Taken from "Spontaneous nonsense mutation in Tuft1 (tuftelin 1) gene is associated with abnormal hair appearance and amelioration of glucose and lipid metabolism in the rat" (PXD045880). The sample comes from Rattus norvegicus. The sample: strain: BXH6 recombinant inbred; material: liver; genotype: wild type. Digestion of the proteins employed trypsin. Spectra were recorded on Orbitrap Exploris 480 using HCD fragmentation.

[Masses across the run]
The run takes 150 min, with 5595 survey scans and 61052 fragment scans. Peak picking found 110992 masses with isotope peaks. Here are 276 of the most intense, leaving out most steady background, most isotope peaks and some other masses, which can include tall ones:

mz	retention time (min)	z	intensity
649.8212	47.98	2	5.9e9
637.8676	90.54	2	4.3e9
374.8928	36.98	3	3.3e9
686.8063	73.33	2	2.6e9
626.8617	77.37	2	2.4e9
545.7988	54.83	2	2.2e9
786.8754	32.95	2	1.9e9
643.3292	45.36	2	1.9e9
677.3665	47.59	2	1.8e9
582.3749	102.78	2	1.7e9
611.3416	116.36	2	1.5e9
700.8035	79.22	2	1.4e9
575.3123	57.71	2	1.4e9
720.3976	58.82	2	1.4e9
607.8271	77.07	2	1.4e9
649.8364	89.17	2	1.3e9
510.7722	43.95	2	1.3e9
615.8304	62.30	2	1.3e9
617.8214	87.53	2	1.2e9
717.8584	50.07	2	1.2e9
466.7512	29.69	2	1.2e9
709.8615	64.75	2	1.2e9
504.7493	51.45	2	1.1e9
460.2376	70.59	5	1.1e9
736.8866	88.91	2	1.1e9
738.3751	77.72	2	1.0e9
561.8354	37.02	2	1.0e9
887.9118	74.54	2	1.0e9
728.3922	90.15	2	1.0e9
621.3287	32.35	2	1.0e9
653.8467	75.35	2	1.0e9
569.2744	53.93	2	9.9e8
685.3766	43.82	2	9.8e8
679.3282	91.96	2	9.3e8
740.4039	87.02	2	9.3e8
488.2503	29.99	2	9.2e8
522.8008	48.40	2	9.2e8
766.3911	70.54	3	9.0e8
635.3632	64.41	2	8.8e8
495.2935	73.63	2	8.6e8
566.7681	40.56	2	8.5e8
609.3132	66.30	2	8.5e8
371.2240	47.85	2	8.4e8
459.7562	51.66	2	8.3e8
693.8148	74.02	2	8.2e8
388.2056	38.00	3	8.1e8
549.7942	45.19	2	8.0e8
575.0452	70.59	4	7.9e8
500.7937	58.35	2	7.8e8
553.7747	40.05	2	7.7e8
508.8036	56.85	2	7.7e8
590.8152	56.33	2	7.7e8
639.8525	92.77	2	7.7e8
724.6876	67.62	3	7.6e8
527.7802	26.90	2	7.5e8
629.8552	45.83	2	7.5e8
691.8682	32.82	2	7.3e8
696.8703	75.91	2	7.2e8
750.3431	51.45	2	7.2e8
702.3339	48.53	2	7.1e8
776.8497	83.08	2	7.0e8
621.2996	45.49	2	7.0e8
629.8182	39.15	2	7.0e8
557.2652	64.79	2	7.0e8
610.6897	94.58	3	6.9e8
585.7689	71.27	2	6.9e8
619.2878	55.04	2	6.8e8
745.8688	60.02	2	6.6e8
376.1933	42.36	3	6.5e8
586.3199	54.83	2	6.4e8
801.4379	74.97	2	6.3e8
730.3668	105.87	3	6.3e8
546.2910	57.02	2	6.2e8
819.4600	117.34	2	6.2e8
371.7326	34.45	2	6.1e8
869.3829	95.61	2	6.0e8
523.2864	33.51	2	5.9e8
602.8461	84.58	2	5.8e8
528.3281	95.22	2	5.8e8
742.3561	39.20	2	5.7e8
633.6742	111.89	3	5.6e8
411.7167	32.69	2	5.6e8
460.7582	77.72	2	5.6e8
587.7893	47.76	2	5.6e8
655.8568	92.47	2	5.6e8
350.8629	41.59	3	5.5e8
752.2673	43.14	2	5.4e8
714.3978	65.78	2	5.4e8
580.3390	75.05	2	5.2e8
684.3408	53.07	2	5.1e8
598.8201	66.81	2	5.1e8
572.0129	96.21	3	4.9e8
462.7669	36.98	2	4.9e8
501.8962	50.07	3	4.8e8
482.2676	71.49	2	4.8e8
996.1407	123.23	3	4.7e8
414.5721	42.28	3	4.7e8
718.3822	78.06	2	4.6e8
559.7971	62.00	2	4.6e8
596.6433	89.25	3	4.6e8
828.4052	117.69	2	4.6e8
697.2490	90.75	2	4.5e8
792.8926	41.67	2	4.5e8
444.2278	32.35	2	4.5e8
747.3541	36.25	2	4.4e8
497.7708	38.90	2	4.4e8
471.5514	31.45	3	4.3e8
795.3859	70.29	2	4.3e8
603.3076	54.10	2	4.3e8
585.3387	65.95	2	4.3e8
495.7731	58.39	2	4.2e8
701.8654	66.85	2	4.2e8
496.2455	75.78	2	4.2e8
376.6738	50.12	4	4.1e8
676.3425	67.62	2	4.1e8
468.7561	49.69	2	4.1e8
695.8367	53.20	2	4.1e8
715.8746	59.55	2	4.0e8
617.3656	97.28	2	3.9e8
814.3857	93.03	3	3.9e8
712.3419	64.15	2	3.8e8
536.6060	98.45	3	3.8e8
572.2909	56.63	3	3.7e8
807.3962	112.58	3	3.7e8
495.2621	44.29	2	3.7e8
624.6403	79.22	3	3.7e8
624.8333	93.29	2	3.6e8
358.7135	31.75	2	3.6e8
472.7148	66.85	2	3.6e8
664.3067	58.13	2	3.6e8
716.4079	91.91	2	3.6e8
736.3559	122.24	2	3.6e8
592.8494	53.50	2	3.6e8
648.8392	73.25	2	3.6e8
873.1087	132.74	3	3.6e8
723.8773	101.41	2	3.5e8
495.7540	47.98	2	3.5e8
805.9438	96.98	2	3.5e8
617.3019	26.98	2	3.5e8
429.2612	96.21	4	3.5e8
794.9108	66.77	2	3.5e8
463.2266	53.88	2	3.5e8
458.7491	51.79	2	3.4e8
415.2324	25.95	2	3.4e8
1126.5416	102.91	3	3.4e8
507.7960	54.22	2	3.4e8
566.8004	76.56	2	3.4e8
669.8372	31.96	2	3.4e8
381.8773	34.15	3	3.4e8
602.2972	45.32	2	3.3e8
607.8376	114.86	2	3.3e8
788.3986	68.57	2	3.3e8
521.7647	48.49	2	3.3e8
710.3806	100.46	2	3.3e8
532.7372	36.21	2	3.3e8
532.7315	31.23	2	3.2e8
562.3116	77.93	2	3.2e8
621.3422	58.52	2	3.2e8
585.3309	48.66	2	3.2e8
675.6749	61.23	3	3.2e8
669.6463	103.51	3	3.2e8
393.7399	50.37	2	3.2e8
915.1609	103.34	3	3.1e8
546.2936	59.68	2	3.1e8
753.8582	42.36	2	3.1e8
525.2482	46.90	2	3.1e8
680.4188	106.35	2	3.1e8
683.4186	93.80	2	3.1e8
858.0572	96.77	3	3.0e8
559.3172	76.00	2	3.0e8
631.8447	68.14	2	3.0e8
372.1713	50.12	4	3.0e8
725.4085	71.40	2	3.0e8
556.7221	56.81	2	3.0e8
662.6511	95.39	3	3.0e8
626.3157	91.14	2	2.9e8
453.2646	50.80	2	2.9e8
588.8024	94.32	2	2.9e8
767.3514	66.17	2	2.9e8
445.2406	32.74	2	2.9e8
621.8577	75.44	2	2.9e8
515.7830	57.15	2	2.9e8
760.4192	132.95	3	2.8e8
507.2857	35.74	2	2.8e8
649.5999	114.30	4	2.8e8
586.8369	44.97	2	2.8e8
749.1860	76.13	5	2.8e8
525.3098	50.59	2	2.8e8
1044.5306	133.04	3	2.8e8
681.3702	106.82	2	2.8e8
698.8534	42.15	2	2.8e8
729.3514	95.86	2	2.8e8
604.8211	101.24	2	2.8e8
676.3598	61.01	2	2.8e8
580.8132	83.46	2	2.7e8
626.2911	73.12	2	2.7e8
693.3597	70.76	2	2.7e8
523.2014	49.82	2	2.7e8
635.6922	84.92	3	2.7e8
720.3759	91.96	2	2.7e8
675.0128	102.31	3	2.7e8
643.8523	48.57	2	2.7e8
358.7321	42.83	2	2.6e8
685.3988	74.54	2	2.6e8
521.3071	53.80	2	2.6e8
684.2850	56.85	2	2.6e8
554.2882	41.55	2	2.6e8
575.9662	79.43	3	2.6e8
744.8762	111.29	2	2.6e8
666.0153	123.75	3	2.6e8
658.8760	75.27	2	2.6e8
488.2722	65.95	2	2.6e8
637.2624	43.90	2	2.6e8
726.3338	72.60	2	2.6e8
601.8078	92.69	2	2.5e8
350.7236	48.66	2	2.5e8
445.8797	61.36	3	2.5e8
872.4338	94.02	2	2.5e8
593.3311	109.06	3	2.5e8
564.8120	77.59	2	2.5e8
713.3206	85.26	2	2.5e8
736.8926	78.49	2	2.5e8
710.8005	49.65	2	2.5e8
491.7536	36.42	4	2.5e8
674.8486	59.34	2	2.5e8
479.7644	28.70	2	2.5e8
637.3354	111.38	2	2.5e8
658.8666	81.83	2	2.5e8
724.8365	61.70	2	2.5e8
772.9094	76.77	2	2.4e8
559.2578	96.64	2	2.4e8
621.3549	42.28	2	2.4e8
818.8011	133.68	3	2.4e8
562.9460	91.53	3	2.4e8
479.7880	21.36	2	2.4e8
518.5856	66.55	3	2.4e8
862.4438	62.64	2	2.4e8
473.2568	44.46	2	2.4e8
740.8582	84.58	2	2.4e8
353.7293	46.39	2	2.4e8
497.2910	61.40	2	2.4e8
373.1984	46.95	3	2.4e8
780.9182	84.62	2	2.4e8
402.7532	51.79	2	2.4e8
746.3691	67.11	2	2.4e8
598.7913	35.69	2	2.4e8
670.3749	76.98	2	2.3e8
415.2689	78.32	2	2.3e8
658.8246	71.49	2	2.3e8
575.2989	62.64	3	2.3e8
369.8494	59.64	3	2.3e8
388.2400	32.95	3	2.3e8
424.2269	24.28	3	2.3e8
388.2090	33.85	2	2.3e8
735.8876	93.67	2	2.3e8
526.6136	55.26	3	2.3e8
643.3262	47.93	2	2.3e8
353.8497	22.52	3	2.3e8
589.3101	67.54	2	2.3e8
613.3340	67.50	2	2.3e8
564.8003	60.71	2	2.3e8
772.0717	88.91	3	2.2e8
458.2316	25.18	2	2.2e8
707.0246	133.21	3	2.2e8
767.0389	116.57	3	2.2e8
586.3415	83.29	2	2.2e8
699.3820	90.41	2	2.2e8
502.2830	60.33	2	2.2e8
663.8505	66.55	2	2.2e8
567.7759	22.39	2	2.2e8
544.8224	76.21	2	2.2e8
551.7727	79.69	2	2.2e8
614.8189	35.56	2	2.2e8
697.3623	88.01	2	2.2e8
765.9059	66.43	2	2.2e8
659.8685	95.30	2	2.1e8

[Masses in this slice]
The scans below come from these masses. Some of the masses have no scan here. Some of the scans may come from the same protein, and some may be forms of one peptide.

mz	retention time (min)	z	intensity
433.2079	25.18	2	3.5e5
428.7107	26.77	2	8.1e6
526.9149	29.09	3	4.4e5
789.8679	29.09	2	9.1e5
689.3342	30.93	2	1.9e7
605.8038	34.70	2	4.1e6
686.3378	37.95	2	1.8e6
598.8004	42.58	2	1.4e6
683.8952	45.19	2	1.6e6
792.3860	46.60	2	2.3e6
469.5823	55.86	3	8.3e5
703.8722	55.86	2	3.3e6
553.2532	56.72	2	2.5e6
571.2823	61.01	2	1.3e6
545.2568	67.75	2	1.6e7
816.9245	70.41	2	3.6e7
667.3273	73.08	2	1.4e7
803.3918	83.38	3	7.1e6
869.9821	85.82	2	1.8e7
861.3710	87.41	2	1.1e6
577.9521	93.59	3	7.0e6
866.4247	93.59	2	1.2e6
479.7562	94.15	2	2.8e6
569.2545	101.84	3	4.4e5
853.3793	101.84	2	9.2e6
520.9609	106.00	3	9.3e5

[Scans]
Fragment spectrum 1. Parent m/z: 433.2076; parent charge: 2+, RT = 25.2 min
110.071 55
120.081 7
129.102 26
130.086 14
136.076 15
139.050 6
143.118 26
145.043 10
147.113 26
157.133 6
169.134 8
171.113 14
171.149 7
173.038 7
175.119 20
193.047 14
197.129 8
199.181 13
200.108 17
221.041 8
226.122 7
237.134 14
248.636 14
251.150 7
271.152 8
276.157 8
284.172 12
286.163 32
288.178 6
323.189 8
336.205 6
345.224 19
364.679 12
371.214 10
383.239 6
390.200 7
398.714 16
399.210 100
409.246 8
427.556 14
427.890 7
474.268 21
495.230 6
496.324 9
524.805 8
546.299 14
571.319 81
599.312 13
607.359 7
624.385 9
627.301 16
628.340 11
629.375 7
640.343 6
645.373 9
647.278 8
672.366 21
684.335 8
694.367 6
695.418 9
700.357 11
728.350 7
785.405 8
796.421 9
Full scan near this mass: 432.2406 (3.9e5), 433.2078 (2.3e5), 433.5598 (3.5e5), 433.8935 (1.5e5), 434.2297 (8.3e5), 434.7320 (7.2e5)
Assigned peaks: y1 at 147.113 | y3 at 409.246 | y4 at 546.299 | y5 at 645.373 | y5++ at 323.189 | b2 at 221.041 | y1-H2O at 129.102 | y1-NH3 at 130.086 | y5-NH3 at 628.340 | a2 at 193.047 | immonium H at 110.071 | immonium Y at 136.076
Interpretation: AC(mmts)VHVYK
Posterior probability: 95%
From: Vacuolar protein sorting-associated protein 18 homolog (Vps18, F7F0E9)
Likely co-fragmented peptide: RNQPMTPEAVR (3+, m/z 433.56): y1 at 175.119 | b2 at 271.152 | y3 at 345.224 | b3 at 399.210 | y4 at 474.268 | y5 at 571.319 | b5 at 627.301 | y6 at 672.366 | b6 at 728.350

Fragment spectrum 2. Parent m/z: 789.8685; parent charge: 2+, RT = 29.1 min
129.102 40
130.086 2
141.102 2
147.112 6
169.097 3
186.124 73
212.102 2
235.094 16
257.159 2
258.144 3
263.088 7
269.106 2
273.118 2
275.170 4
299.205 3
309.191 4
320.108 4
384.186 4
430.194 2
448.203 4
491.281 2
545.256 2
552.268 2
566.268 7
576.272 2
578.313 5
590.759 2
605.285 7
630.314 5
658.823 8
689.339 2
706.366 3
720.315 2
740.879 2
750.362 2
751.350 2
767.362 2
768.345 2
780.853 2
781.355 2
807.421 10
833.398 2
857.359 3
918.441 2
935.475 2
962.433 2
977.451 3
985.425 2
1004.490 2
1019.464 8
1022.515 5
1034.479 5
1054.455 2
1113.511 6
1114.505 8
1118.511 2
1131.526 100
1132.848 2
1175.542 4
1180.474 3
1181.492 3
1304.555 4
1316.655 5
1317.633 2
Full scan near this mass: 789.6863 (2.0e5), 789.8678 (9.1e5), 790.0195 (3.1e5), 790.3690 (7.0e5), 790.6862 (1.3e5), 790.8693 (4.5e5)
Assigned peaks: y1 at 147.112 | y2 at 275.170 | y5 at 605.285 | y6 at 720.315 | y7 at 833.398 | y9 at 977.451 | y10 at 1034.479 | y11 at 1131.526 | y11++ at 566.268 | y12++ at 630.314 | y13 at 1316.655 | y13++ at 658.823 | b2 at 263.088 | b3 at 320.108 | b4 at 448.203 | b5 at 545.256 | b13 at 1304.555 | y1-H2O at 129.102 | y1-NH3 at 130.086 | y2-H2O at 257.159 | y2-NH3 at 258.144 | y11-H2O at 1113.511 | y11-NH3 at 1114.505 | y14-H2O++ at 706.366 | b4-H2O at 430.194 | a2 at 235.094 | prec-H2O++ at 780.853 | prec-NH3++ at 781.355 | internal GK at 186.124 | internal PGG at 212.102 | internal IGK at 299.205
Interpretation: C(mmts)IGKPGGSLDNSEQK
Posterior probability: 99%
From: Mitochondrial import inner membrane translocase subunit Tim13 (Timm13, P62076)

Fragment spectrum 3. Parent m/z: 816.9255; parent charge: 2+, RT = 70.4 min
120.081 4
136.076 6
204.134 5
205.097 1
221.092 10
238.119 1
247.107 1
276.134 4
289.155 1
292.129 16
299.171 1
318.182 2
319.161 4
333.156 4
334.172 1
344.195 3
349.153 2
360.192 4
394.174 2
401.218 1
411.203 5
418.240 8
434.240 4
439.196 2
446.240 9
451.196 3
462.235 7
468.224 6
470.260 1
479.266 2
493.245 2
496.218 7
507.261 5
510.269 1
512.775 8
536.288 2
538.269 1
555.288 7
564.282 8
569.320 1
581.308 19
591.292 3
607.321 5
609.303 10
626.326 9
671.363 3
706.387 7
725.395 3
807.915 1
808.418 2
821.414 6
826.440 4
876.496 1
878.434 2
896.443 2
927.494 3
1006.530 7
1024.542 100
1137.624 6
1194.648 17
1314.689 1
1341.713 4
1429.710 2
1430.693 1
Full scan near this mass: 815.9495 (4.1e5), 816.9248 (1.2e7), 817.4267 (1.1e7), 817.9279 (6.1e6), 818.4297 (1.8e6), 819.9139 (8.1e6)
Assigned peaks: y2 at 204.134 | y3 at 319.161 | y5 at 555.288 | y6 at 626.326 | y7 at 725.395 | y8 at 826.440 | y9 at 927.494 | y10 at 1024.542 | y10++ at 512.775 | y11 at 1137.624 | y11++ at 569.320 | y12 at 1194.648 | y13 at 1341.713 | y13++ at 671.363 | b2 at 221.092 | b3 at 292.129 | b4 at 439.196 | b5 at 496.218 | b6 at 609.303 | b13 at 1314.689 | b14 at 1429.710 | y10-H2O at 1006.530 | b6-H2O at 591.292 | a4 at 411.203 | a5 at 468.224 | a6 at 581.308 | prec-H2O++ at 807.915 | internal FG at 205.097 | internal GAF at 276.134 | internal FGL at 318.182 | internal GAFG at 333.156 | internal PTTVA at 470.260 | internal PTTVAH at 607.321 | immonium F at 120.081 | immonium Y at 136.076 | prec-H2O++ 13C at 808.418
Interpretation: YGAFGLPTTVAHVDGK
Posterior probability: 99%
From: Glutathione S-transferase kappa 1 (Gstk1, P24473)

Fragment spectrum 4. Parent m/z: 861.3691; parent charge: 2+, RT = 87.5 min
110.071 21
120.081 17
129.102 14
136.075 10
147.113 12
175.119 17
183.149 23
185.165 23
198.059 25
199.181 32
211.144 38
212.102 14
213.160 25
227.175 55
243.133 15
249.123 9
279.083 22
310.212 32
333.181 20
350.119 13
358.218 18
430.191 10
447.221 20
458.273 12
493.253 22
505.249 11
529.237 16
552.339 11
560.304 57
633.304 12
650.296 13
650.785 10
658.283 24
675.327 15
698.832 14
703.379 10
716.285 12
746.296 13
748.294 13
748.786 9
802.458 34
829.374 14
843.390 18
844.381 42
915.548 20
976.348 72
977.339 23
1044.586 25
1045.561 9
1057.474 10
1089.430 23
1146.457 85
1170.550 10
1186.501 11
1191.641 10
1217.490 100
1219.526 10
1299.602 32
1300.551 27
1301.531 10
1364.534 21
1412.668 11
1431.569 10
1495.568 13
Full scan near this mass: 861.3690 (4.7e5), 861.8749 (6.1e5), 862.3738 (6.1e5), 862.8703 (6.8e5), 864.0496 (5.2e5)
Assigned peaks: y1 at 175.119 | y6 at 746.296 | y8 at 976.348 | y9 at 1089.430 | y10 at 1146.457 | y11 at 1217.490 | y12 at 1364.534 | y13 at 1495.568 | y13++ at 748.294 | b2 at 227.175 | b3 at 358.218 | b4 at 505.249 | b6 at 633.304 | y13-CH4SO at 1431.569 | y13-CH4SO++ at 716.285 | a2 at 199.181 | prec-CH4SO++ at 829.374 | internal MM(ox)A at 350.119 | immonium Y at 136.075
Interpretation: LLMM(ox)AGIDDC(mmts)YTSAR
Posterior probability: 99%
From: Small ribosomal subunit protein uS5 (Rps2, P27952)

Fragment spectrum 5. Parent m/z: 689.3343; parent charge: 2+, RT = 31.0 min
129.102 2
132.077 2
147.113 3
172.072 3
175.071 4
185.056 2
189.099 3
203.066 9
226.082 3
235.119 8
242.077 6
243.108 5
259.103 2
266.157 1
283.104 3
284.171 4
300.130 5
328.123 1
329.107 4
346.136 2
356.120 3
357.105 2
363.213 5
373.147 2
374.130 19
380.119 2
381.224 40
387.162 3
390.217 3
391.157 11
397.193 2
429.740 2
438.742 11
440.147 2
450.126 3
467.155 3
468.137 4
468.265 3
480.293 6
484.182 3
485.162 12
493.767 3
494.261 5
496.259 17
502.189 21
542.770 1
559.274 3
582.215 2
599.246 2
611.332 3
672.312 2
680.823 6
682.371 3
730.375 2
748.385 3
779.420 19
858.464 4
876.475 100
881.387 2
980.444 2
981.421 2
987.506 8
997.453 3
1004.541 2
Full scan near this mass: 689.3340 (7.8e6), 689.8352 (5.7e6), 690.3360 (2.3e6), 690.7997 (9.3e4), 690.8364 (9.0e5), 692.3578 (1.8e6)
Assigned peaks: y1 at 147.113 | y2 at 284.171 | y3 at 381.224 | y4 at 480.293 | y5 at 611.332 | y6 at 682.371 | y7 at 779.420 | y7++ at 390.217 | y8 at 876.475 | y8++ at 438.742 | y9 at 1004.541 | b2 at 203.066 | b4 at 374.130 | b5 at 502.189 | b6 at 599.246 | b10 at 997.453 | y1-H2O at 129.102 | y3-H2O at 363.213 | y9-NH3 at 987.506 | y9-NH3++ at 494.261 | b2-H2O at 185.056 | b3-H2O at 242.077 | b4-H2O at 356.120 | b4-NH3 at 357.105 | b5-H2O at 484.182 | b5-NH3 at 485.162 | b6-NH3 at 582.215 | a2 at 175.071 | a4 at 346.136 | prec-NH3++ at 680.823 | internal GN at 172.072 | internal PH at 235.119 | internal NQ at 243.108 | internal SGN at 259.103 | internal GNQ at 300.130 | internal SGNQ at 387.162 | internal PPAM at 397.193 | internal PPAMV at 496.259
Interpretation: DSGNQPPAMVPHK
Posterior probability: 99%
From: Glutathione S-transferase kappa 1 (Gstk1, P24473)

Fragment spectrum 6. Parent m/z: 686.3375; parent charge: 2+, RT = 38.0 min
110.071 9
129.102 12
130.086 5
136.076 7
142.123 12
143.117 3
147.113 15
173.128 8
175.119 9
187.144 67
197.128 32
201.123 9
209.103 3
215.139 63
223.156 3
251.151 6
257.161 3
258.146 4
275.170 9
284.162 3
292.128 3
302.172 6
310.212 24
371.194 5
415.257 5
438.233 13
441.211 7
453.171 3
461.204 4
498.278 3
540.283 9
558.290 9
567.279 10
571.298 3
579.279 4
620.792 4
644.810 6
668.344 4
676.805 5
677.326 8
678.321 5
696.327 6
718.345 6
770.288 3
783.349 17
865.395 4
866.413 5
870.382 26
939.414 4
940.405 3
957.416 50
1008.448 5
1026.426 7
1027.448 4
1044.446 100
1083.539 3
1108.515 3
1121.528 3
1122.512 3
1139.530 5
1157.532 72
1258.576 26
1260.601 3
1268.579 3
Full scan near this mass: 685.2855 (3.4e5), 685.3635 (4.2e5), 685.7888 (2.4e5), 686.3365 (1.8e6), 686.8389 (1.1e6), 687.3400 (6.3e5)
Assigned peaks: y1 at 147.113 | y2 at 275.170 | y3 at 438.233 | y4 at 567.279 | y5 at 696.327 | y6 at 783.349 | y7 at 870.382 | y8 at 957.416 | y9 at 1044.446 | y10 at 1157.532 | y11 at 1258.576 | b2 at 215.139 | b4 at 415.257 | y1-H2O at 129.102 | y1-NH3 at 130.086 | y2-H2O at 257.161 | y2-NH3 at 258.146 | y8-H2O at 939.414 | y9-H2O at 1026.426 | y10-H2O at 1139.530 | y11-H2O++ at 620.792 | b2-H2O at 197.128 | b3-H2O at 310.212 | a2 at 187.144 | prec-H2O++ at 677.326 | internal LS-CO at 173.128 | internal LS at 201.123 | internal TLS-H2O at 284.162 | internal YQ at 292.128 | internal TLS at 302.172 | immonium Y at 136.076
Interpretation: ITLSSSSEEYQK
Posterior probability: 99%
From: Protein mono-ADP-ribosyltransferase PARP12 (Parp12, A6IET7)

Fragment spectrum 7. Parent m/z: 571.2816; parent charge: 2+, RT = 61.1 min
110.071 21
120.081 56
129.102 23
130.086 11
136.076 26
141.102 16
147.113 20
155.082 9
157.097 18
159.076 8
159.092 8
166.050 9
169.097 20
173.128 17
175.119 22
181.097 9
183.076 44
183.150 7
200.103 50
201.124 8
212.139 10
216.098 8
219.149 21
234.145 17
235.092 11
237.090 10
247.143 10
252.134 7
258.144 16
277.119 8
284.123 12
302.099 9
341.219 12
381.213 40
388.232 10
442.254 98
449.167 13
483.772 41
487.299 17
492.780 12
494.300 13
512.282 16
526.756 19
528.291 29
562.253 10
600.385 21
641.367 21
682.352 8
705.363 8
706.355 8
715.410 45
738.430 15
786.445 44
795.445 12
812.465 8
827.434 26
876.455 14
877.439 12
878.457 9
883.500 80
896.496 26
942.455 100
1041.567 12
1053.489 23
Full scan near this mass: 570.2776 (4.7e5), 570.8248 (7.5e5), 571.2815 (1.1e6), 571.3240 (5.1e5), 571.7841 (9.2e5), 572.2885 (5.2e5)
Assigned peaks: y1 at 147.113 | y2 at 234.145 | y3 at 381.213 | y4 at 494.300 | y5 at 641.367 | y7 at 827.434 | y8 at 942.455 | b2 at 200.103 | y1-H2O at 129.102 | y1-NH3 at 130.086 | y9-NH3 at 1053.489 | y9-H2O++ at 526.756 | b2-NH3 at 183.076 | internal DGE at 302.099 | internal DGEF at 449.167 | immonium F at 120.081
Interpretation: AQDGEFIFSK
Posterior probability: 99%
From: Prostaglandin F2 receptor negative regulator (Ptgfrn, Q62786)

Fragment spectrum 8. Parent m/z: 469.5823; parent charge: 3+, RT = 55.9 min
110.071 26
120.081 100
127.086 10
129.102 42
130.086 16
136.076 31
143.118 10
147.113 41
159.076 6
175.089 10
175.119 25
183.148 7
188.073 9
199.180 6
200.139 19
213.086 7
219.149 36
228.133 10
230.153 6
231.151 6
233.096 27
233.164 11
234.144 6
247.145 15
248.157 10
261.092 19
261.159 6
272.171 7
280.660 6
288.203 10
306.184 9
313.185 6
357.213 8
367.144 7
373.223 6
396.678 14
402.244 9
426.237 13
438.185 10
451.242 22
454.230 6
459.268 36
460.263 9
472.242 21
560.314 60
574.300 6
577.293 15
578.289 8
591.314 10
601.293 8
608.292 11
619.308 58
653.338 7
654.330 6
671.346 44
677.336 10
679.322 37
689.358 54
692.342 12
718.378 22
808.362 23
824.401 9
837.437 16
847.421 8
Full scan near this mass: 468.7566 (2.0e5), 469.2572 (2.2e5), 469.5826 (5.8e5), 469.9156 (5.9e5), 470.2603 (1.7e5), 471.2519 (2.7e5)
Assigned peaks: y1 at 175.119 | y2 at 288.203 | y3 at 402.244 | y4 at 459.268 | y5 at 560.314 | y5++ at 280.660 | y6 at 689.358 | b3 at 357.213 | b4 at 472.242 | b5 at 619.308 | b6 at 718.378 | b7 at 847.421 | y6-H2O at 671.346 | b4-H2O at 454.230 | b5-H2O at 601.293 | b11-NH3++ at 608.292 | a5 at 591.314 | internal TG at 159.076 | internal NI-CO at 200.139 | internal FV-CO at 219.149 | internal NI at 228.133 | internal FV at 247.145 | immonium F at 120.081
Interpretation: KLDDFVETGNIR
Posterior probability: 99%
From: Lysosome membrane protein 2 (Scarb2, P27615)

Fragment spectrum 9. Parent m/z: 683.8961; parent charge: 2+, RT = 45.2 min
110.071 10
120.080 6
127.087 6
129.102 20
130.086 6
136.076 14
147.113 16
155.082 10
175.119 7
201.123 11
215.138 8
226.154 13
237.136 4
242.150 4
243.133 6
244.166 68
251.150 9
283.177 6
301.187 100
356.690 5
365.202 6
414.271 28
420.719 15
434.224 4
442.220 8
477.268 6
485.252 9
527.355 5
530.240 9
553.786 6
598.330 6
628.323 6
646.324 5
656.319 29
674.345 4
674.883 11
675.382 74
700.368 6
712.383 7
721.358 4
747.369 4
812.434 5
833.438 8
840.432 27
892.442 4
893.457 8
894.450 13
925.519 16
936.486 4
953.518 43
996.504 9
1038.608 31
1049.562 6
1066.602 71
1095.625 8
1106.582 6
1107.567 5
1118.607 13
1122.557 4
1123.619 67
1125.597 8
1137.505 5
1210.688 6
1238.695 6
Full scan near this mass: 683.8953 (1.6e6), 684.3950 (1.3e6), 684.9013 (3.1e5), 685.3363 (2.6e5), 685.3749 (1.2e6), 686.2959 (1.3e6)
Assigned peaks: y1 at 147.113 | y2 at 244.166 | y3 at 301.187 | y4 at 414.271 | y5 at 527.355 | y11 at 1210.688 | b4 at 485.252 | b5 at 598.330 | b6 at 712.383 | b6++ at 356.690 | b7 at 840.432 | b7++ at 420.719 | b8 at 953.518 | b8++ at 477.268 | b9 at 1066.602 | b10 at 1123.619 | y1-H2O at 129.102 | y1-NH3 at 130.086 | y2-H2O at 226.154 | y3-H2O at 283.177 | b8-NH3 at 936.486 | b9-NH3 at 1049.562 | b10-NH3 at 1106.582 | a7 at 812.434 | a8 at 925.519 | a9 at 1038.608 | a10 at 1095.625 | prec-H2O++ at 674.883 | prec-NH3++ at 675.382 | internal GP-CO at 127.087 | internal GP at 155.082 | internal EL-CO at 215.138 | internal QL at 242.150 | internal EL at 243.133
Interpretation: RAQELNQLLGPK
Posterior probability: 99%
From: N-acyl-aromatic-L-amino acid amidohydrolase (carboxylate-forming) (Acy3, Q5M876)

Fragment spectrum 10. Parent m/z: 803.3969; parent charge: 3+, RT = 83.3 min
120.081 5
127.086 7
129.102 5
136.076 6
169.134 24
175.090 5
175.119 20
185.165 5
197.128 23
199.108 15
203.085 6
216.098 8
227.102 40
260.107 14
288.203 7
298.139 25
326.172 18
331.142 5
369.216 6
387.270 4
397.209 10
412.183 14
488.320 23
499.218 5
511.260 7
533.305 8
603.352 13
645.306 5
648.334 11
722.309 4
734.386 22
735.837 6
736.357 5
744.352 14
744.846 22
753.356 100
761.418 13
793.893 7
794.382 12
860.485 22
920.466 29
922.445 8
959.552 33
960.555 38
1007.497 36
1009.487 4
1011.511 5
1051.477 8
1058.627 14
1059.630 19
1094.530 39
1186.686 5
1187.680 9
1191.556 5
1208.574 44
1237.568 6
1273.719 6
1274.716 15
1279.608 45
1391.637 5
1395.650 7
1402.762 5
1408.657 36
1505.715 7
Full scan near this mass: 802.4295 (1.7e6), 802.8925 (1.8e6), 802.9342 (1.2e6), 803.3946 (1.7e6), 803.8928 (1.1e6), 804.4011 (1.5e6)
Assigned peaks: y1 at 175.119 | y2 at 288.203 | y3 at 387.270 | y4 at 488.320 | y5 at 603.352 | y6 at 734.386 | y7 at 920.466 | y8 at 1007.497 | y9 at 1094.530 | y10 at 1208.574 | y11 at 1279.608 | y12 at 1408.657 | y13 at 1505.715 | y13++ at 753.356 | y10-NH3 at 1191.556 | y12-NH3 at 1391.637 | y13-H2O++ at 744.352 | y13-NH3++ at 744.846 | y14-H2O++ at 793.893 | y14-NH3++ at 794.382 | internal VP-CO at 169.134 | internal VP at 197.128 | internal PE-CO at 199.108 | internal PE at 227.102 | internal PEA at 298.139 | internal VPE at 326.172 | internal VPEA at 397.209 | internal PEAN at 412.183 | internal PEANS at 499.218
Interpretation: ASALAC(mmts)LKVPEANSSWMDTVIR
Posterior probability: 99%
From: Dihydrolipoyllysine-residue acetyltransferase component of pyruvate dehydrogenase complex, mitochondrial (Dlat, P08461)
Likely co-fragmented peptide: AMGASQVVVIDLSASR (2+, m/z 802.43): b2 at 203.085 | b3 at 260.107 | b4 at 331.142 | y5 at 533.305 | b7 at 645.306 | y6 at 648.334 | y7 at 761.418 | y8 at 860.485 | y9 at 959.552 | y10 at 1058.627 | y11 at 1186.686 | y12 at 1273.719

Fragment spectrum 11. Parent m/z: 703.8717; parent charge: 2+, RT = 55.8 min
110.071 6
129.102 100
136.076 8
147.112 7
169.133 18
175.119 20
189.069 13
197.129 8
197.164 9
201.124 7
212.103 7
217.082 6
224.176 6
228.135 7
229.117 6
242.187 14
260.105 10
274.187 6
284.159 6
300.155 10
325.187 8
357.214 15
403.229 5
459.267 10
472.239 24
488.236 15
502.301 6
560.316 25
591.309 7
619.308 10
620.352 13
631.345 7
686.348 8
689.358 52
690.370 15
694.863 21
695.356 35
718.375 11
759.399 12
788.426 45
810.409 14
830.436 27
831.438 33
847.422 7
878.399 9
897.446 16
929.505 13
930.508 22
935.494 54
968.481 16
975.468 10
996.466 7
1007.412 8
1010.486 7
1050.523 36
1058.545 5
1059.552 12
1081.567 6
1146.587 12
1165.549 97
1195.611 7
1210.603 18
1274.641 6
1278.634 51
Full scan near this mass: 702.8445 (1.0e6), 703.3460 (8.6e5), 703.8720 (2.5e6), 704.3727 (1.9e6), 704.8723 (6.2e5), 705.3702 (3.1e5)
The same neutral mass as scan 8, at another charge and at about the same time. The peaks in common include that scan's b4, b5, b6, b7, y1, y4, y5 and y6.
Assigned peaks: y1 at 175.119 | y4 at 459.267 | y5 at 560.316 | y6 at 689.358 | y7 at 788.426 | y8 at 935.494 | y9 at 1050.523 | y10 at 1165.549 | y11 at 1278.634 | b2 at 242.187 | b3 at 357.214 | b4 at 472.239 | b5 at 619.308 | b6 at 718.375 | b7 at 847.422 | b2-H2O at 224.176 | prec-H2O++ at 694.863 | prec-NH3++ at 695.356 | internal LD-CO at 201.124 | internal NI at 228.135 | internal LD at 229.117
Interpretation: KLDDFVETGNIR
Posterior probability: 99%
From: Lysosome membrane protein 2 (Scarb2, P27615)

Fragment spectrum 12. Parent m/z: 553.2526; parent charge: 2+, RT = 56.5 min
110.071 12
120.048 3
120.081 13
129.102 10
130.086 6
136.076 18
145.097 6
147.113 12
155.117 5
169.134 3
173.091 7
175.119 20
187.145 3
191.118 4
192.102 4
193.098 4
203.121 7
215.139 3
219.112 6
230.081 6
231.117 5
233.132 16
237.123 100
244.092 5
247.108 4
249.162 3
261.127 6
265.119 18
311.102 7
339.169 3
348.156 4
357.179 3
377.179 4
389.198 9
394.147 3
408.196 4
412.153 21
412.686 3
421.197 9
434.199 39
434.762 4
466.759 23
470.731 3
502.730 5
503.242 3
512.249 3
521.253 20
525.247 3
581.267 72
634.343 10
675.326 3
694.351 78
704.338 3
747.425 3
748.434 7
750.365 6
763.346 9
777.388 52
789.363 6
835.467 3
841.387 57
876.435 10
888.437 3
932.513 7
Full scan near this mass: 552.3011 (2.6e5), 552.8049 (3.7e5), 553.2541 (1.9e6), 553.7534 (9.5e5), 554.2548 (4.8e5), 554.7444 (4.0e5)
Assigned peaks: y1 at 175.119 | y3 at 377.179 | y4 at 434.199 | y5 at 581.267 | y6 at 694.351 | y7 at 841.387 | y7++ at 421.197 | y8++ at 502.730 | b2 at 265.119 | b3 at 412.153 | y6-NH3++ at 339.169 | y7-CH4SO at 777.388 | y7-CH4SO++ at 389.198 | y7-NH3++ at 412.686 | y8-CH4SO++ at 470.731 | b2-H2O at 247.108 | b3-CH4SO at 348.156 | b3-H2O at 394.147 | a2 at 237.123 | prec-CH4SO++ at 521.253 | internal M(ox)L-CO at 233.132 | internal M(ox)L at 261.127 | internal M(ox)LF at 408.196 | immonium F at 120.081 | immonium Y at 136.076
Interpretation: TYM(ox)LFGSDR
Posterior probability: 99%
From: Glutathione S-transferase kappa 1 (Gstk1, P24473)

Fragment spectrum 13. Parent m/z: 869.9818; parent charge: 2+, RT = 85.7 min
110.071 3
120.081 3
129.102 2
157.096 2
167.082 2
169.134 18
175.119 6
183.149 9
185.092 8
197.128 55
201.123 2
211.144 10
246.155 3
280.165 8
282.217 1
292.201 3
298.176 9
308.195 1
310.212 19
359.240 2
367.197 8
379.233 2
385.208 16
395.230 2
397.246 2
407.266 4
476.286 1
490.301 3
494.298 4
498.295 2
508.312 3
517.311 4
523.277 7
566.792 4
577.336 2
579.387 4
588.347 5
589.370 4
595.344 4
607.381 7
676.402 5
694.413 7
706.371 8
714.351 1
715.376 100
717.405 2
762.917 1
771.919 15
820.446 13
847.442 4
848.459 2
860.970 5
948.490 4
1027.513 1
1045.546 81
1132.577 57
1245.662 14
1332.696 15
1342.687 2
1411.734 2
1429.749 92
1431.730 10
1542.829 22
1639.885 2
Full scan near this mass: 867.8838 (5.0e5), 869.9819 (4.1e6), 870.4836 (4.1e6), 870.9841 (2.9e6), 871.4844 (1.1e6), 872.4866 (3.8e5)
Assigned peaks: y1 at 175.119 | y2 at 246.155 | y3 at 359.240 | y5 at 517.311 | y6 at 588.347 | y8 at 847.442 | y9 at 948.490 | y10 at 1045.546 | y10++ at 523.277 | y11 at 1132.577 | y11++ at 566.792 | y12 at 1245.662 | y13 at 1332.696 | y14 at 1429.749 | y14++ at 715.376 | y15 at 1542.829 | y15++ at 771.919 | y16 at 1639.885 | y16++ at 820.446 | b2 at 197.128 | b3 at 310.212 | b4 at 407.266 | b5 at 494.298 | b6 at 607.381 | b7 at 694.413 | y14-H2O at 1411.734 | y14-H2O++ at 706.371 | y15-H2O++ at 762.917 | b3-H2O at 292.201 | b5-H2O at 476.286 | b6-H2O at 589.370 | b7-H2O at 676.402 | a2 at 169.134 | a3 at 282.217 | a6 at 579.387 | prec-H2O++ at 860.970 | internal PS-CO at 157.096 | internal PS-H2O at 167.082 | internal PL-CO at 183.149 | internal PS at 185.092 | internal SL at 201.123 | internal PL at 211.144 | internal LPS-H2O at 280.165 | internal LPS at 298.176 | internal PLP at 308.195 | internal PSLS at 385.208 | internal PLPS at 395.230 | internal PLPSL at 508.312 | internal PLPSLS at 595.344
Interpretation: VPLPSLSPTMQAGTIAR
Posterior probability: 99%
From: Dihydrolipoyllysine-residue acetyltransferase component of pyruvate dehydrogenase complex, mitochondrial (Dlat, P08461)

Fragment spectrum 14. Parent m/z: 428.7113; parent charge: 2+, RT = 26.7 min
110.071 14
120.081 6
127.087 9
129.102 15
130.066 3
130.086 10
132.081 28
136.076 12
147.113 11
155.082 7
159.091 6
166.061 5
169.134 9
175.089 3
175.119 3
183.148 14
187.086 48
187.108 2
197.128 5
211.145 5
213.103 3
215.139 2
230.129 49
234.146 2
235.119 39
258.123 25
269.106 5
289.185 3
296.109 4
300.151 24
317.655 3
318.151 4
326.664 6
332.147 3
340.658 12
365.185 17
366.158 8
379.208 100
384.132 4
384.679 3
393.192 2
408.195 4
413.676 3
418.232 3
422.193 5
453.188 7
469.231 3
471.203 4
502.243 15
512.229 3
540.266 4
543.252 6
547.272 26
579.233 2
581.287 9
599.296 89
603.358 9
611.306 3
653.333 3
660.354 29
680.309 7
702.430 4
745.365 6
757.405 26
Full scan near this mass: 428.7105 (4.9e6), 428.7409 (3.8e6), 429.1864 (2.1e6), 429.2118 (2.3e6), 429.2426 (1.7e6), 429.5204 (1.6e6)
Assigned peaks: y1 at 147.113 | y2 at 234.146 | y3 at 365.185 | y4 at 502.243 | y5 at 599.296 | y5++ at 300.151 | y6++ at 393.192 | b2 at 258.123 | y1-H2O at 129.102 | y1-NH3 at 130.086 | y5-H2O at 581.287 | y6-NH3++ at 384.679 | a2 at 230.129 | internal PHM at 366.158 | internal PHMS at 453.188 | immonium H at 110.071 | immonium W at 159.091
Interpretation: AWPHMSK
Posterior probability: 99%
From: Triokinase/FMN cyclase (Tkfc, Q4KLZ6)

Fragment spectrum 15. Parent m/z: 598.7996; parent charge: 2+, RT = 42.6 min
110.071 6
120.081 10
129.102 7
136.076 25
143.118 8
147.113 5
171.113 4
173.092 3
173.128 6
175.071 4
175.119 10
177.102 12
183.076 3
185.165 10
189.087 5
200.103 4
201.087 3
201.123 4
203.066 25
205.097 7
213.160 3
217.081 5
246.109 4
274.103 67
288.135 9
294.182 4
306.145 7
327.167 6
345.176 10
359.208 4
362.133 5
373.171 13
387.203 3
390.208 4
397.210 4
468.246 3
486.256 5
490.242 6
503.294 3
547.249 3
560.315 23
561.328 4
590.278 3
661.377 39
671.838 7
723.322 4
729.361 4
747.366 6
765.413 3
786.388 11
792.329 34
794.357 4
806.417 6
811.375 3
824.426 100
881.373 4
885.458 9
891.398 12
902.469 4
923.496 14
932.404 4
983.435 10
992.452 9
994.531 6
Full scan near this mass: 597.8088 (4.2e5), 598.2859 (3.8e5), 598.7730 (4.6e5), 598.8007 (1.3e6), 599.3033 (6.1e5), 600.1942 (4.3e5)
Assigned peaks: y1 at 175.119 | y3 at 390.208 | y4 at 503.294 | y5 at 560.315 | y7 at 824.426 | y8 at 923.496 | y9 at 994.531 | b2 at 203.066 | b3 at 274.103 | b4 at 373.171 | y7-H2O at 806.417 | a2 at 175.071 | a3 at 246.109 | a4 at 345.176 | internal AV-CO at 143.118 | internal AV at 171.113 | immonium Y at 136.076
Interpretation: SDAVYTGLNTR
Posterior probability: 99%
From: High affinity immunoglobulin epsilon receptor subunit gamma (Fcer1g, P20411)
Likely co-fragmented peptide: GFTVMNENER (2+, m/z 598.77): b2 at 205.097 | b3 at 306.145 | y4 at 547.249 | y6 at 792.329 | y7 at 891.398 | y8 at 992.452

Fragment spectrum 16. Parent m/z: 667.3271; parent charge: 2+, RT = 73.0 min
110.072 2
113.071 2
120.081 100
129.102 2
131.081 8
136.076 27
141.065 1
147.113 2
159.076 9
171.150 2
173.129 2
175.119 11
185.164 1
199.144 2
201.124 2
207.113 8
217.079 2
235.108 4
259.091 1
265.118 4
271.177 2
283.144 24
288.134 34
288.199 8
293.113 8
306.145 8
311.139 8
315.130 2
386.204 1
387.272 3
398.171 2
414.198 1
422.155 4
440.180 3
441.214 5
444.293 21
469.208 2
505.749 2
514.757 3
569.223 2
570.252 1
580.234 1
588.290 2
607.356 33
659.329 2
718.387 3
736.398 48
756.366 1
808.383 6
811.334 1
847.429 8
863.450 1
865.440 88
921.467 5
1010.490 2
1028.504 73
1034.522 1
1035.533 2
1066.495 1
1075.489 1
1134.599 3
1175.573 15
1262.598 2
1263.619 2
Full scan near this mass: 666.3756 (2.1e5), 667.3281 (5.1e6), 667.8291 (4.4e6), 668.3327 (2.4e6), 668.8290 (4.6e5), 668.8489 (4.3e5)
Assigned peaks: y1 at 175.119 | y3 at 387.272 | y4 at 444.293 | y5 at 607.356 | y6 at 736.398 | y7 at 865.440 | y8 at 1028.504 | y8++ at 514.757 | y9 at 1175.573 | y9++ at 588.290 | y10 at 1262.598 | b2 at 159.076 | b3 at 306.145 | b4 at 469.208 | y2-NH3 at 271.177 | y6-H2O at 718.387 | y7-H2O at 847.429 | y8-H2O at 1010.490 | y8-H2O++ at 505.749 | b2-H2O at 141.065 | b3-H2O at 288.134 | b5-H2O at 580.234 | a2 at 131.081 | a4 at 441.214 | internal SF-CO at 207.113 | internal SF at 235.108 | internal EE at 259.091 | internal YE-CO at 265.118 | internal FY-CO at 283.144 | internal YE at 293.113 | internal FY at 311.139 | internal SFY at 398.171 | internal YEE at 422.155 | internal FYE at 440.180 | internal FYEE at 569.223 | immonium F at 120.081 | immonium Y at 136.076
Interpretation: ASFYEEYGVIR
Posterior probability: 99%
From: GDH/6PGL endoplasmic bifunctional protein (H6pd, A6IUC4)

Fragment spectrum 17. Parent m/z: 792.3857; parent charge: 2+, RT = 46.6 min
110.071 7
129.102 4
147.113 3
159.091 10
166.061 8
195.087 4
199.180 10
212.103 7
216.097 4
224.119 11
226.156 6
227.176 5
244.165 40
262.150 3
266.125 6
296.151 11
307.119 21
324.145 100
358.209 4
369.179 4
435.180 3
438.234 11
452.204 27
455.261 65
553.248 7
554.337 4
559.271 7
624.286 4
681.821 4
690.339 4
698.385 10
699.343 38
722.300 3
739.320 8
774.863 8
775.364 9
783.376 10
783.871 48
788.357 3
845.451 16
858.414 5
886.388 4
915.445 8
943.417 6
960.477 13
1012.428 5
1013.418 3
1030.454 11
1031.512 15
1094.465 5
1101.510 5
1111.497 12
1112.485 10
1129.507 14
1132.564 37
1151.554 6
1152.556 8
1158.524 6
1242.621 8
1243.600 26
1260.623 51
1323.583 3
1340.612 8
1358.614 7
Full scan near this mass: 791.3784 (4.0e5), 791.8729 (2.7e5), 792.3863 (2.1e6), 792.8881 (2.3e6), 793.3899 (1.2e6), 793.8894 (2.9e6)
Assigned peaks: y1 at 147.113 | y2 at 244.165 | y3 at 358.209 | y4 at 455.261 | y5 at 554.337 | y7 at 698.385 | y8 at 845.451 | y9 at 960.477 | y10 at 1031.512 | y11 at 1132.564 | y12 at 1260.623 | y13++ at 699.343 | b2 at 324.145 | b3 at 452.204 | b4 at 553.248 | b5 at 624.286 | b6 at 739.320 | b7 at 886.388 | b8 at 943.417 | b10 at 1129.507 | b12 at 1340.612 | y1-H2O at 129.102 | y2-H2O at 226.156 | y4-NH3 at 438.234 | y12-H2O at 1242.621 | y12-NH3 at 1243.600 | y13-H2O++ at 690.339 | b3-NH3 at 435.180 | b9-H2O at 1012.428 | b9-NH3 at 1013.418 | b10-H2O at 1111.497 | b10-NH3 at 1112.485 | b12-NH3 at 1323.583 | a2 at 296.151 | a10 at 1101.510 | prec-H2O++ at 783.376 | prec-NH3++ at 783.871 | internal PN at 212.103 | internal HQ at 266.125 | immonium H at 110.071 | immonium W at 159.091
Interpretation: WHQTADFGSVPNPK
Posterior probability: 99%
From: Sialate O-acetylesterase (Siae, P82450)

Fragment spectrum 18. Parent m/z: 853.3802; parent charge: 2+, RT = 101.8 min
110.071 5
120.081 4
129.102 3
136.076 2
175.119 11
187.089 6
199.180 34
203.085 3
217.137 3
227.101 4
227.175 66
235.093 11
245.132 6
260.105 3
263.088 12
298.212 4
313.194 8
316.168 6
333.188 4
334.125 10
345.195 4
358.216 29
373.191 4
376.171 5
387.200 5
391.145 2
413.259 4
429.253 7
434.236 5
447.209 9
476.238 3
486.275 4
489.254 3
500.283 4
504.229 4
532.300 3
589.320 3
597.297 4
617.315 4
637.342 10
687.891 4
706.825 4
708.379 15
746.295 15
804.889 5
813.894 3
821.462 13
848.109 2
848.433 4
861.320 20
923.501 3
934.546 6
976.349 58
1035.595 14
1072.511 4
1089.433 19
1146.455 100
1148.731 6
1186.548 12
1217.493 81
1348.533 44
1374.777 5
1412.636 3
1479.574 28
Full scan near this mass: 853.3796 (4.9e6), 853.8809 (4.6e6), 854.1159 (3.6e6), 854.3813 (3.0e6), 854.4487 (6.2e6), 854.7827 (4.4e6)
Relative to scan 4, this peptide measures about 15.98 Da lighter. Shared peaks include scan 4's b2, b3, y1, y6, y8, y9, y10 and y11. Shifted by that mass: that scan's b6 to 617.315, y12 to 1348.533, y13 to 1479.574.
Assigned peaks: y1 at 175.119 | y3 at 333.188 | y4 at 434.236 | y5 at 597.297 | y6 at 746.295 | y7 at 861.320 | y8 at 976.349 | y9 at 1089.433 | y10 at 1146.455 | y11 at 1217.493 | y12 at 1348.533 | y13 at 1479.574 | b2 at 227.175 | b3 at 358.216 | b4 at 489.254 | b6 at 617.315 | a2 at 199.180 | a6 at 589.320 | internal MA at 203.085 | internal LM-CO at 217.137 | internal MM-CO at 235.093 | internal LM at 245.132 | internal MAG at 260.105 | internal MM at 263.088 | internal MMA at 334.125 | internal MAGI at 373.191 | internal LMM at 376.171 | internal MMAG at 391.145 | internal LMMA at 447.209 | immonium Y at 136.076
Interpretation: LLMMAGIDDC(mmts)YTSAR
Posterior probability: 99%
From: Small ribosomal subunit protein uS5 (Rps2, P27952)

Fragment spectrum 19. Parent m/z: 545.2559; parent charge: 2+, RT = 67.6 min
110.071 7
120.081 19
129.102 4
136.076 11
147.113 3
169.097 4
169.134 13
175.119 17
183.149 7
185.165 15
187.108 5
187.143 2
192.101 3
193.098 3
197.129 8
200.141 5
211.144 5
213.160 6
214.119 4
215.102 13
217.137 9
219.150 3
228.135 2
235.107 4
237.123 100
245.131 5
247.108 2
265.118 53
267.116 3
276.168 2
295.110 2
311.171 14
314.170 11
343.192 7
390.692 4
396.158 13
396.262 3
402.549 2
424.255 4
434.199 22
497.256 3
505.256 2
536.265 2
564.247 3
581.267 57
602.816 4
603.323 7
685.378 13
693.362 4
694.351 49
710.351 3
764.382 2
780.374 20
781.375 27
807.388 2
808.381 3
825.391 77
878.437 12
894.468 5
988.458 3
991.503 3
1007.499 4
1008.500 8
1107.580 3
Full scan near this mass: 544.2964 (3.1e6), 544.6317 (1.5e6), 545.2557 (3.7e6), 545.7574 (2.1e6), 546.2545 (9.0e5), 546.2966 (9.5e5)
Relative to scan 12, this peptide measures about 15.99 Da lighter. Shared peaks include scan 12's b2, y1, y4, y5 and y6. Shifted by that mass: that scan's b3 to 396.158, y7 to 825.391.
Assigned peaks: y1 at 175.119 | y4 at 434.199 | y5 at 581.267 | y6 at 694.351 | y7 at 825.391 | y8 at 988.458 | b2 at 265.118 | b3 at 396.158 | y7-H2O at 807.388 | b2-H2O at 247.108 | a2 at 237.123 | internal ML-CO at 217.137 | internal ML at 245.131 | internal YM-CO at 267.116 | internal YM at 295.110 | immonium F at 120.081 | immonium Y at 136.076
Interpretation: TYMLFGSDR
Posterior probability: 99%
From: Glutathione S-transferase kappa 1 (Gstk1, P24473)

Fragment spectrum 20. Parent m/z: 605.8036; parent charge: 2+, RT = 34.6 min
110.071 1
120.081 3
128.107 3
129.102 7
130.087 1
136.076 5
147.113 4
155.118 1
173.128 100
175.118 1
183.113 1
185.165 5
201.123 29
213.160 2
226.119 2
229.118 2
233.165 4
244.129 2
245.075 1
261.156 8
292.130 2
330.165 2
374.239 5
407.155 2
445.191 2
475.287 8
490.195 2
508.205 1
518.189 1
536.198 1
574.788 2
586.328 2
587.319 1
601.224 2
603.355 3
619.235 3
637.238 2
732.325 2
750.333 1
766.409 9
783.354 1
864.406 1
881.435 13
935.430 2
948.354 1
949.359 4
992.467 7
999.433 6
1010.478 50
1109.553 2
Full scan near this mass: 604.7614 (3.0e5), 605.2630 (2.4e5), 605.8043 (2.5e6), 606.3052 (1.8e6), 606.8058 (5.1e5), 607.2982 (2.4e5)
Assigned peaks: y1 at 147.113 | y2 at 261.156 | y3 at 374.239 | y4 at 475.287 | y6 at 766.409 | y7 at 881.435 | y8 at 1010.478 | y9 at 1109.553 | b2 at 201.123 | b3 at 330.165 | b4 at 445.191 | y1-H2O at 129.102 | y1-NH3 at 130.087 | y2-NH3 at 244.129 | y7-NH3 at 864.406 | y8-H2O at 992.467 | b2-H2O at 183.113 | a2 at 173.128 | internal VE at 229.118 | internal ED at 245.075 | internal YQ at 292.130 | internal DYQ at 407.155 | internal DYQT at 508.205 | internal EDYQ at 536.198 | immonium Y at 136.076
Interpretation: TVEDYQTLNK
Posterior probability: 99%
From: GDH/6PGL endoplasmic bifunctional protein (H6pd, A6IUC4)

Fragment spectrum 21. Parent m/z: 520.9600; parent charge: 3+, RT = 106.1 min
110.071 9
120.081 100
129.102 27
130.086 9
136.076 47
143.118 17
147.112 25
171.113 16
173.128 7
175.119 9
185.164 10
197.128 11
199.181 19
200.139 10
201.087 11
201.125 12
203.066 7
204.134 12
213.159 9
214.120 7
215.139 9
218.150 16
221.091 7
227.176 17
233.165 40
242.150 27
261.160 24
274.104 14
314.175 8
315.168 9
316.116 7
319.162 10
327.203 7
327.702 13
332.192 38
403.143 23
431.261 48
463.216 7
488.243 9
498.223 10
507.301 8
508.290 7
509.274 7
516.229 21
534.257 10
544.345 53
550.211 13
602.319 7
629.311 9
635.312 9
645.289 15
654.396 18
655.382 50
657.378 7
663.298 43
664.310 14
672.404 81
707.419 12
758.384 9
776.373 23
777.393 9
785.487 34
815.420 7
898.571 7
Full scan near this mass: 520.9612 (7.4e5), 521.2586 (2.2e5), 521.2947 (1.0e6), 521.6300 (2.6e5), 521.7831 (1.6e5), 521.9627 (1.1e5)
Assigned peaks: y1 at 147.112 | y2 at 218.150 | y3 at 332.192 | y4 at 431.261 | y5 at 544.345 | y6 at 672.404 | y7 at 785.487 | y8 at 898.571 | b2 at 261.160 | b4 at 463.216 | b5 at 534.257 | b6 at 663.298 | y1-H2O at 129.102 | y1-NH3 at 130.086 | y2-H2O at 200.139 | y2-NH3 at 201.125 | y3-NH3 at 315.168 | y6-NH3 at 655.382 | b6-H2O at 645.289 | a2 at 233.165 | internal LV-CO at 185.164 | internal II-CO at 199.181 | internal AE at 201.087 | internal SD at 203.066 | internal LV at 213.159 | internal VN at 214.120 | internal II at 227.176 | internal IQ at 242.150 | internal SDA at 274.104 | internal DAE at 316.116 | internal LVN at 327.203 | internal SDAE at 403.143 | immonium F at 120.081
Interpretation: FLSDAEIIQLVNAK
Posterior probability: 99%
From: 3-hydroxy-3-methylglutaryl-coenzyme A reductase (Hmgcr, P51639)

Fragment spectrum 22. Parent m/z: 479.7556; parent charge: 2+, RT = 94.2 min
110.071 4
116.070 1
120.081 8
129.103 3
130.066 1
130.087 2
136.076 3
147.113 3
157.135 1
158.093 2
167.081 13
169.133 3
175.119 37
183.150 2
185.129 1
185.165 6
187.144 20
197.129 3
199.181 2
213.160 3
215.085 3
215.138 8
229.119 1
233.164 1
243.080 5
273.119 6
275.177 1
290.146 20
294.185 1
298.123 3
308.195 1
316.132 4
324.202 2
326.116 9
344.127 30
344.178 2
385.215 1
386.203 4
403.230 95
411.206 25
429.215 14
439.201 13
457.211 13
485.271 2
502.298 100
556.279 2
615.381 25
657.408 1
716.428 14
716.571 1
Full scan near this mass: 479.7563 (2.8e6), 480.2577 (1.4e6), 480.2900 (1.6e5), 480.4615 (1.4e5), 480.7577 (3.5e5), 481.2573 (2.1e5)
Assigned peaks: y1 at 175.119 | y2 at 290.146 | y3 at 403.230 | y4 at 502.298 | y5 at 615.381 | y5++ at 308.195 | y6 at 716.428 | b2 at 243.080 | b3 at 344.127 | b4 at 457.211 | b5 at 556.279 | y1-NH3 at 158.093 | y2-NH3 at 273.119 | y3-H2O at 385.215 | y3-NH3 at 386.203 | y4-NH3 at 485.271 | b3-H2O at 326.116 | b4-H2O at 439.201 | a2 at 215.085 | a3 at 316.132 | a4 at 429.215 | internal LV-CO at 185.165 | internal TL-CO at 187.144 | internal TL-H2O at 197.129 | internal LV at 213.160 | internal TL at 215.138 | internal LD at 229.119
Interpretation: (pyro)-QMTLVLDR
Posterior probability: 99%
From: Triokinase/FMN cyclase (Tkfc, Q4KLZ6)

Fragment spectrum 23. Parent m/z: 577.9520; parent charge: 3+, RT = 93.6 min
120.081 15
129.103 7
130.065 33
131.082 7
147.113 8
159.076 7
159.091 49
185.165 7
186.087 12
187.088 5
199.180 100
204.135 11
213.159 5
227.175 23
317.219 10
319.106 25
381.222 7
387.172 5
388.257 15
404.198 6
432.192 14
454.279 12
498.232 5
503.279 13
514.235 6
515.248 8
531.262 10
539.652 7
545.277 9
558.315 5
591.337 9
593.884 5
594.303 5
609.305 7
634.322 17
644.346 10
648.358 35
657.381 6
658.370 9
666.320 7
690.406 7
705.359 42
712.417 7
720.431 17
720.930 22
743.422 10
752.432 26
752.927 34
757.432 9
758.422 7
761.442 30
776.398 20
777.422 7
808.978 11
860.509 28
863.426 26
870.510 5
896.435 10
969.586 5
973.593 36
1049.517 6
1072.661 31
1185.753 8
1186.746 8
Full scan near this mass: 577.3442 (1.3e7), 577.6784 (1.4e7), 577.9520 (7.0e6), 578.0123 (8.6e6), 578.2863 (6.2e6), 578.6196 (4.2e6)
Assigned peaks: y1 at 147.113 | y3 at 317.219 | y4 at 388.257 | y5 at 503.279 | y6 at 634.322 | y7 at 705.359 | y8 at 776.398 | y9 at 863.426 | y10 at 1049.517 | y12++ at 609.305 | b2 at 186.087 | b5 at 515.248 | y1-H2O at 129.103 | immonium W at 159.091
Interpretation: ANTDLPAWSAAMDAGLK
Posterior probability: 99%
From: Triokinase/FMN cyclase (Tkfc, Q4KLZ6)
Likely co-fragmented peptide: LLGNM(ox)IVIVLGHHLGK (3+, m/z 577.34): y2 at 204.135 | b2 at 227.175 | y4 at 454.279 | b5 at 545.277 | y5 at 591.337 | y6 at 648.358 | b7 at 757.432 | y7 at 761.442 | y8 at 860.509 | b8 at 870.510 | b9 at 969.586 | y9 at 973.593 | y10 at 1072.661 | y11 at 1185.753

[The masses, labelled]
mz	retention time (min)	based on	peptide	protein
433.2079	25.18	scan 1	AC(mmts)VHVYK	Vps18
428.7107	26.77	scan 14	AWPHMSK	Tkfc
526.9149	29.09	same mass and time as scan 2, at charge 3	C(mmts)IGKPGGSLDNSEQK	Timm13
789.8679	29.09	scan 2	C(mmts)IGKPGGSLDNSEQK	Timm13
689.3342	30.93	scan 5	DSGNQPPAMVPHK	Gstk1
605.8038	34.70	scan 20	TVEDYQTLNK	H6pd
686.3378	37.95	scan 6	ITLSSSSEEYQK	Parp12
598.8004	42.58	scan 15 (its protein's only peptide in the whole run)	SDAVYTGLNTR	Fcer1g (rests on one peptide)
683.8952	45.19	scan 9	RAQELNQLLGPK	Acy3
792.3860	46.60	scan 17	WHQTADFGSVPNPK	Siae
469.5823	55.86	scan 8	KLDDFVETGNIR	Scarb2
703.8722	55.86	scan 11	KLDDFVETGNIR	Scarb2
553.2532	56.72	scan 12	TYM(ox)LFGSDR	Gstk1
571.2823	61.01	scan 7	AQDGEFIFSK	Ptgfrn
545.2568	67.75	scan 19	TYMLFGSDR	Gstk1
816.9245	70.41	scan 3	YGAFGLPTTVAHVDGK	Gstk1
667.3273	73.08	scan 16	ASFYEEYGVIR	H6pd
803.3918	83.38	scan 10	ASALAC(mmts)LKVPEANSSWMDTVIR	Dlat
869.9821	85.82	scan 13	VPLPSLSPTMQAGTIAR	Dlat
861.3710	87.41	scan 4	LLMM(ox)AGIDDC(mmts)YTSAR	Rps2
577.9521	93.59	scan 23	ANTDLPAWSAAMDAGLK	Tkfc
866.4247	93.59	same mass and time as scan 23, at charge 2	ANTDLPAWSAAMDAGLK	Tkfc
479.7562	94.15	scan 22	(pyro)-QMTLVLDR	Tkfc
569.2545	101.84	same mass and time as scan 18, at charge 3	LLMMAGIDDC(mmts)YTSAR	Rps2
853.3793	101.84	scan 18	LLMMAGIDDC(mmts)YTSAR	Rps2
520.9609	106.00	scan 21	FLSDAEIIQLVNAK	Hmgcr

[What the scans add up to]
- Scans 3, 5, 12 and 19: 3 peptides of Glutathione S-transferase kappa 1 (Gstk1, P24473). These scans cover residues 50-62 and 178-202 of its 226 residues.
- Scans 10 and 13: 2 peptides of Dihydrolipoyllysine-residue acetyltransferase component of pyruvate dehydrogenase complex, mitochondrial (Dlat, P08461). These scans cover residues 85-101 and 468-489 of its 632 residues.
- Scans 14, 22 and 23: 3 peptides of Triokinase/FMN cyclase (Tkfc, Q4KLZ6). These scans cover residues 335-341, 373-380 and 464-480 of its 578 residues.
- Scans 16 and 20: 2 peptides of GDH/6PGL endoplasmic bifunctional protein (H6pd, A6IUC4). These scans cover residues 118-127 and 256-266 of its 797 residues.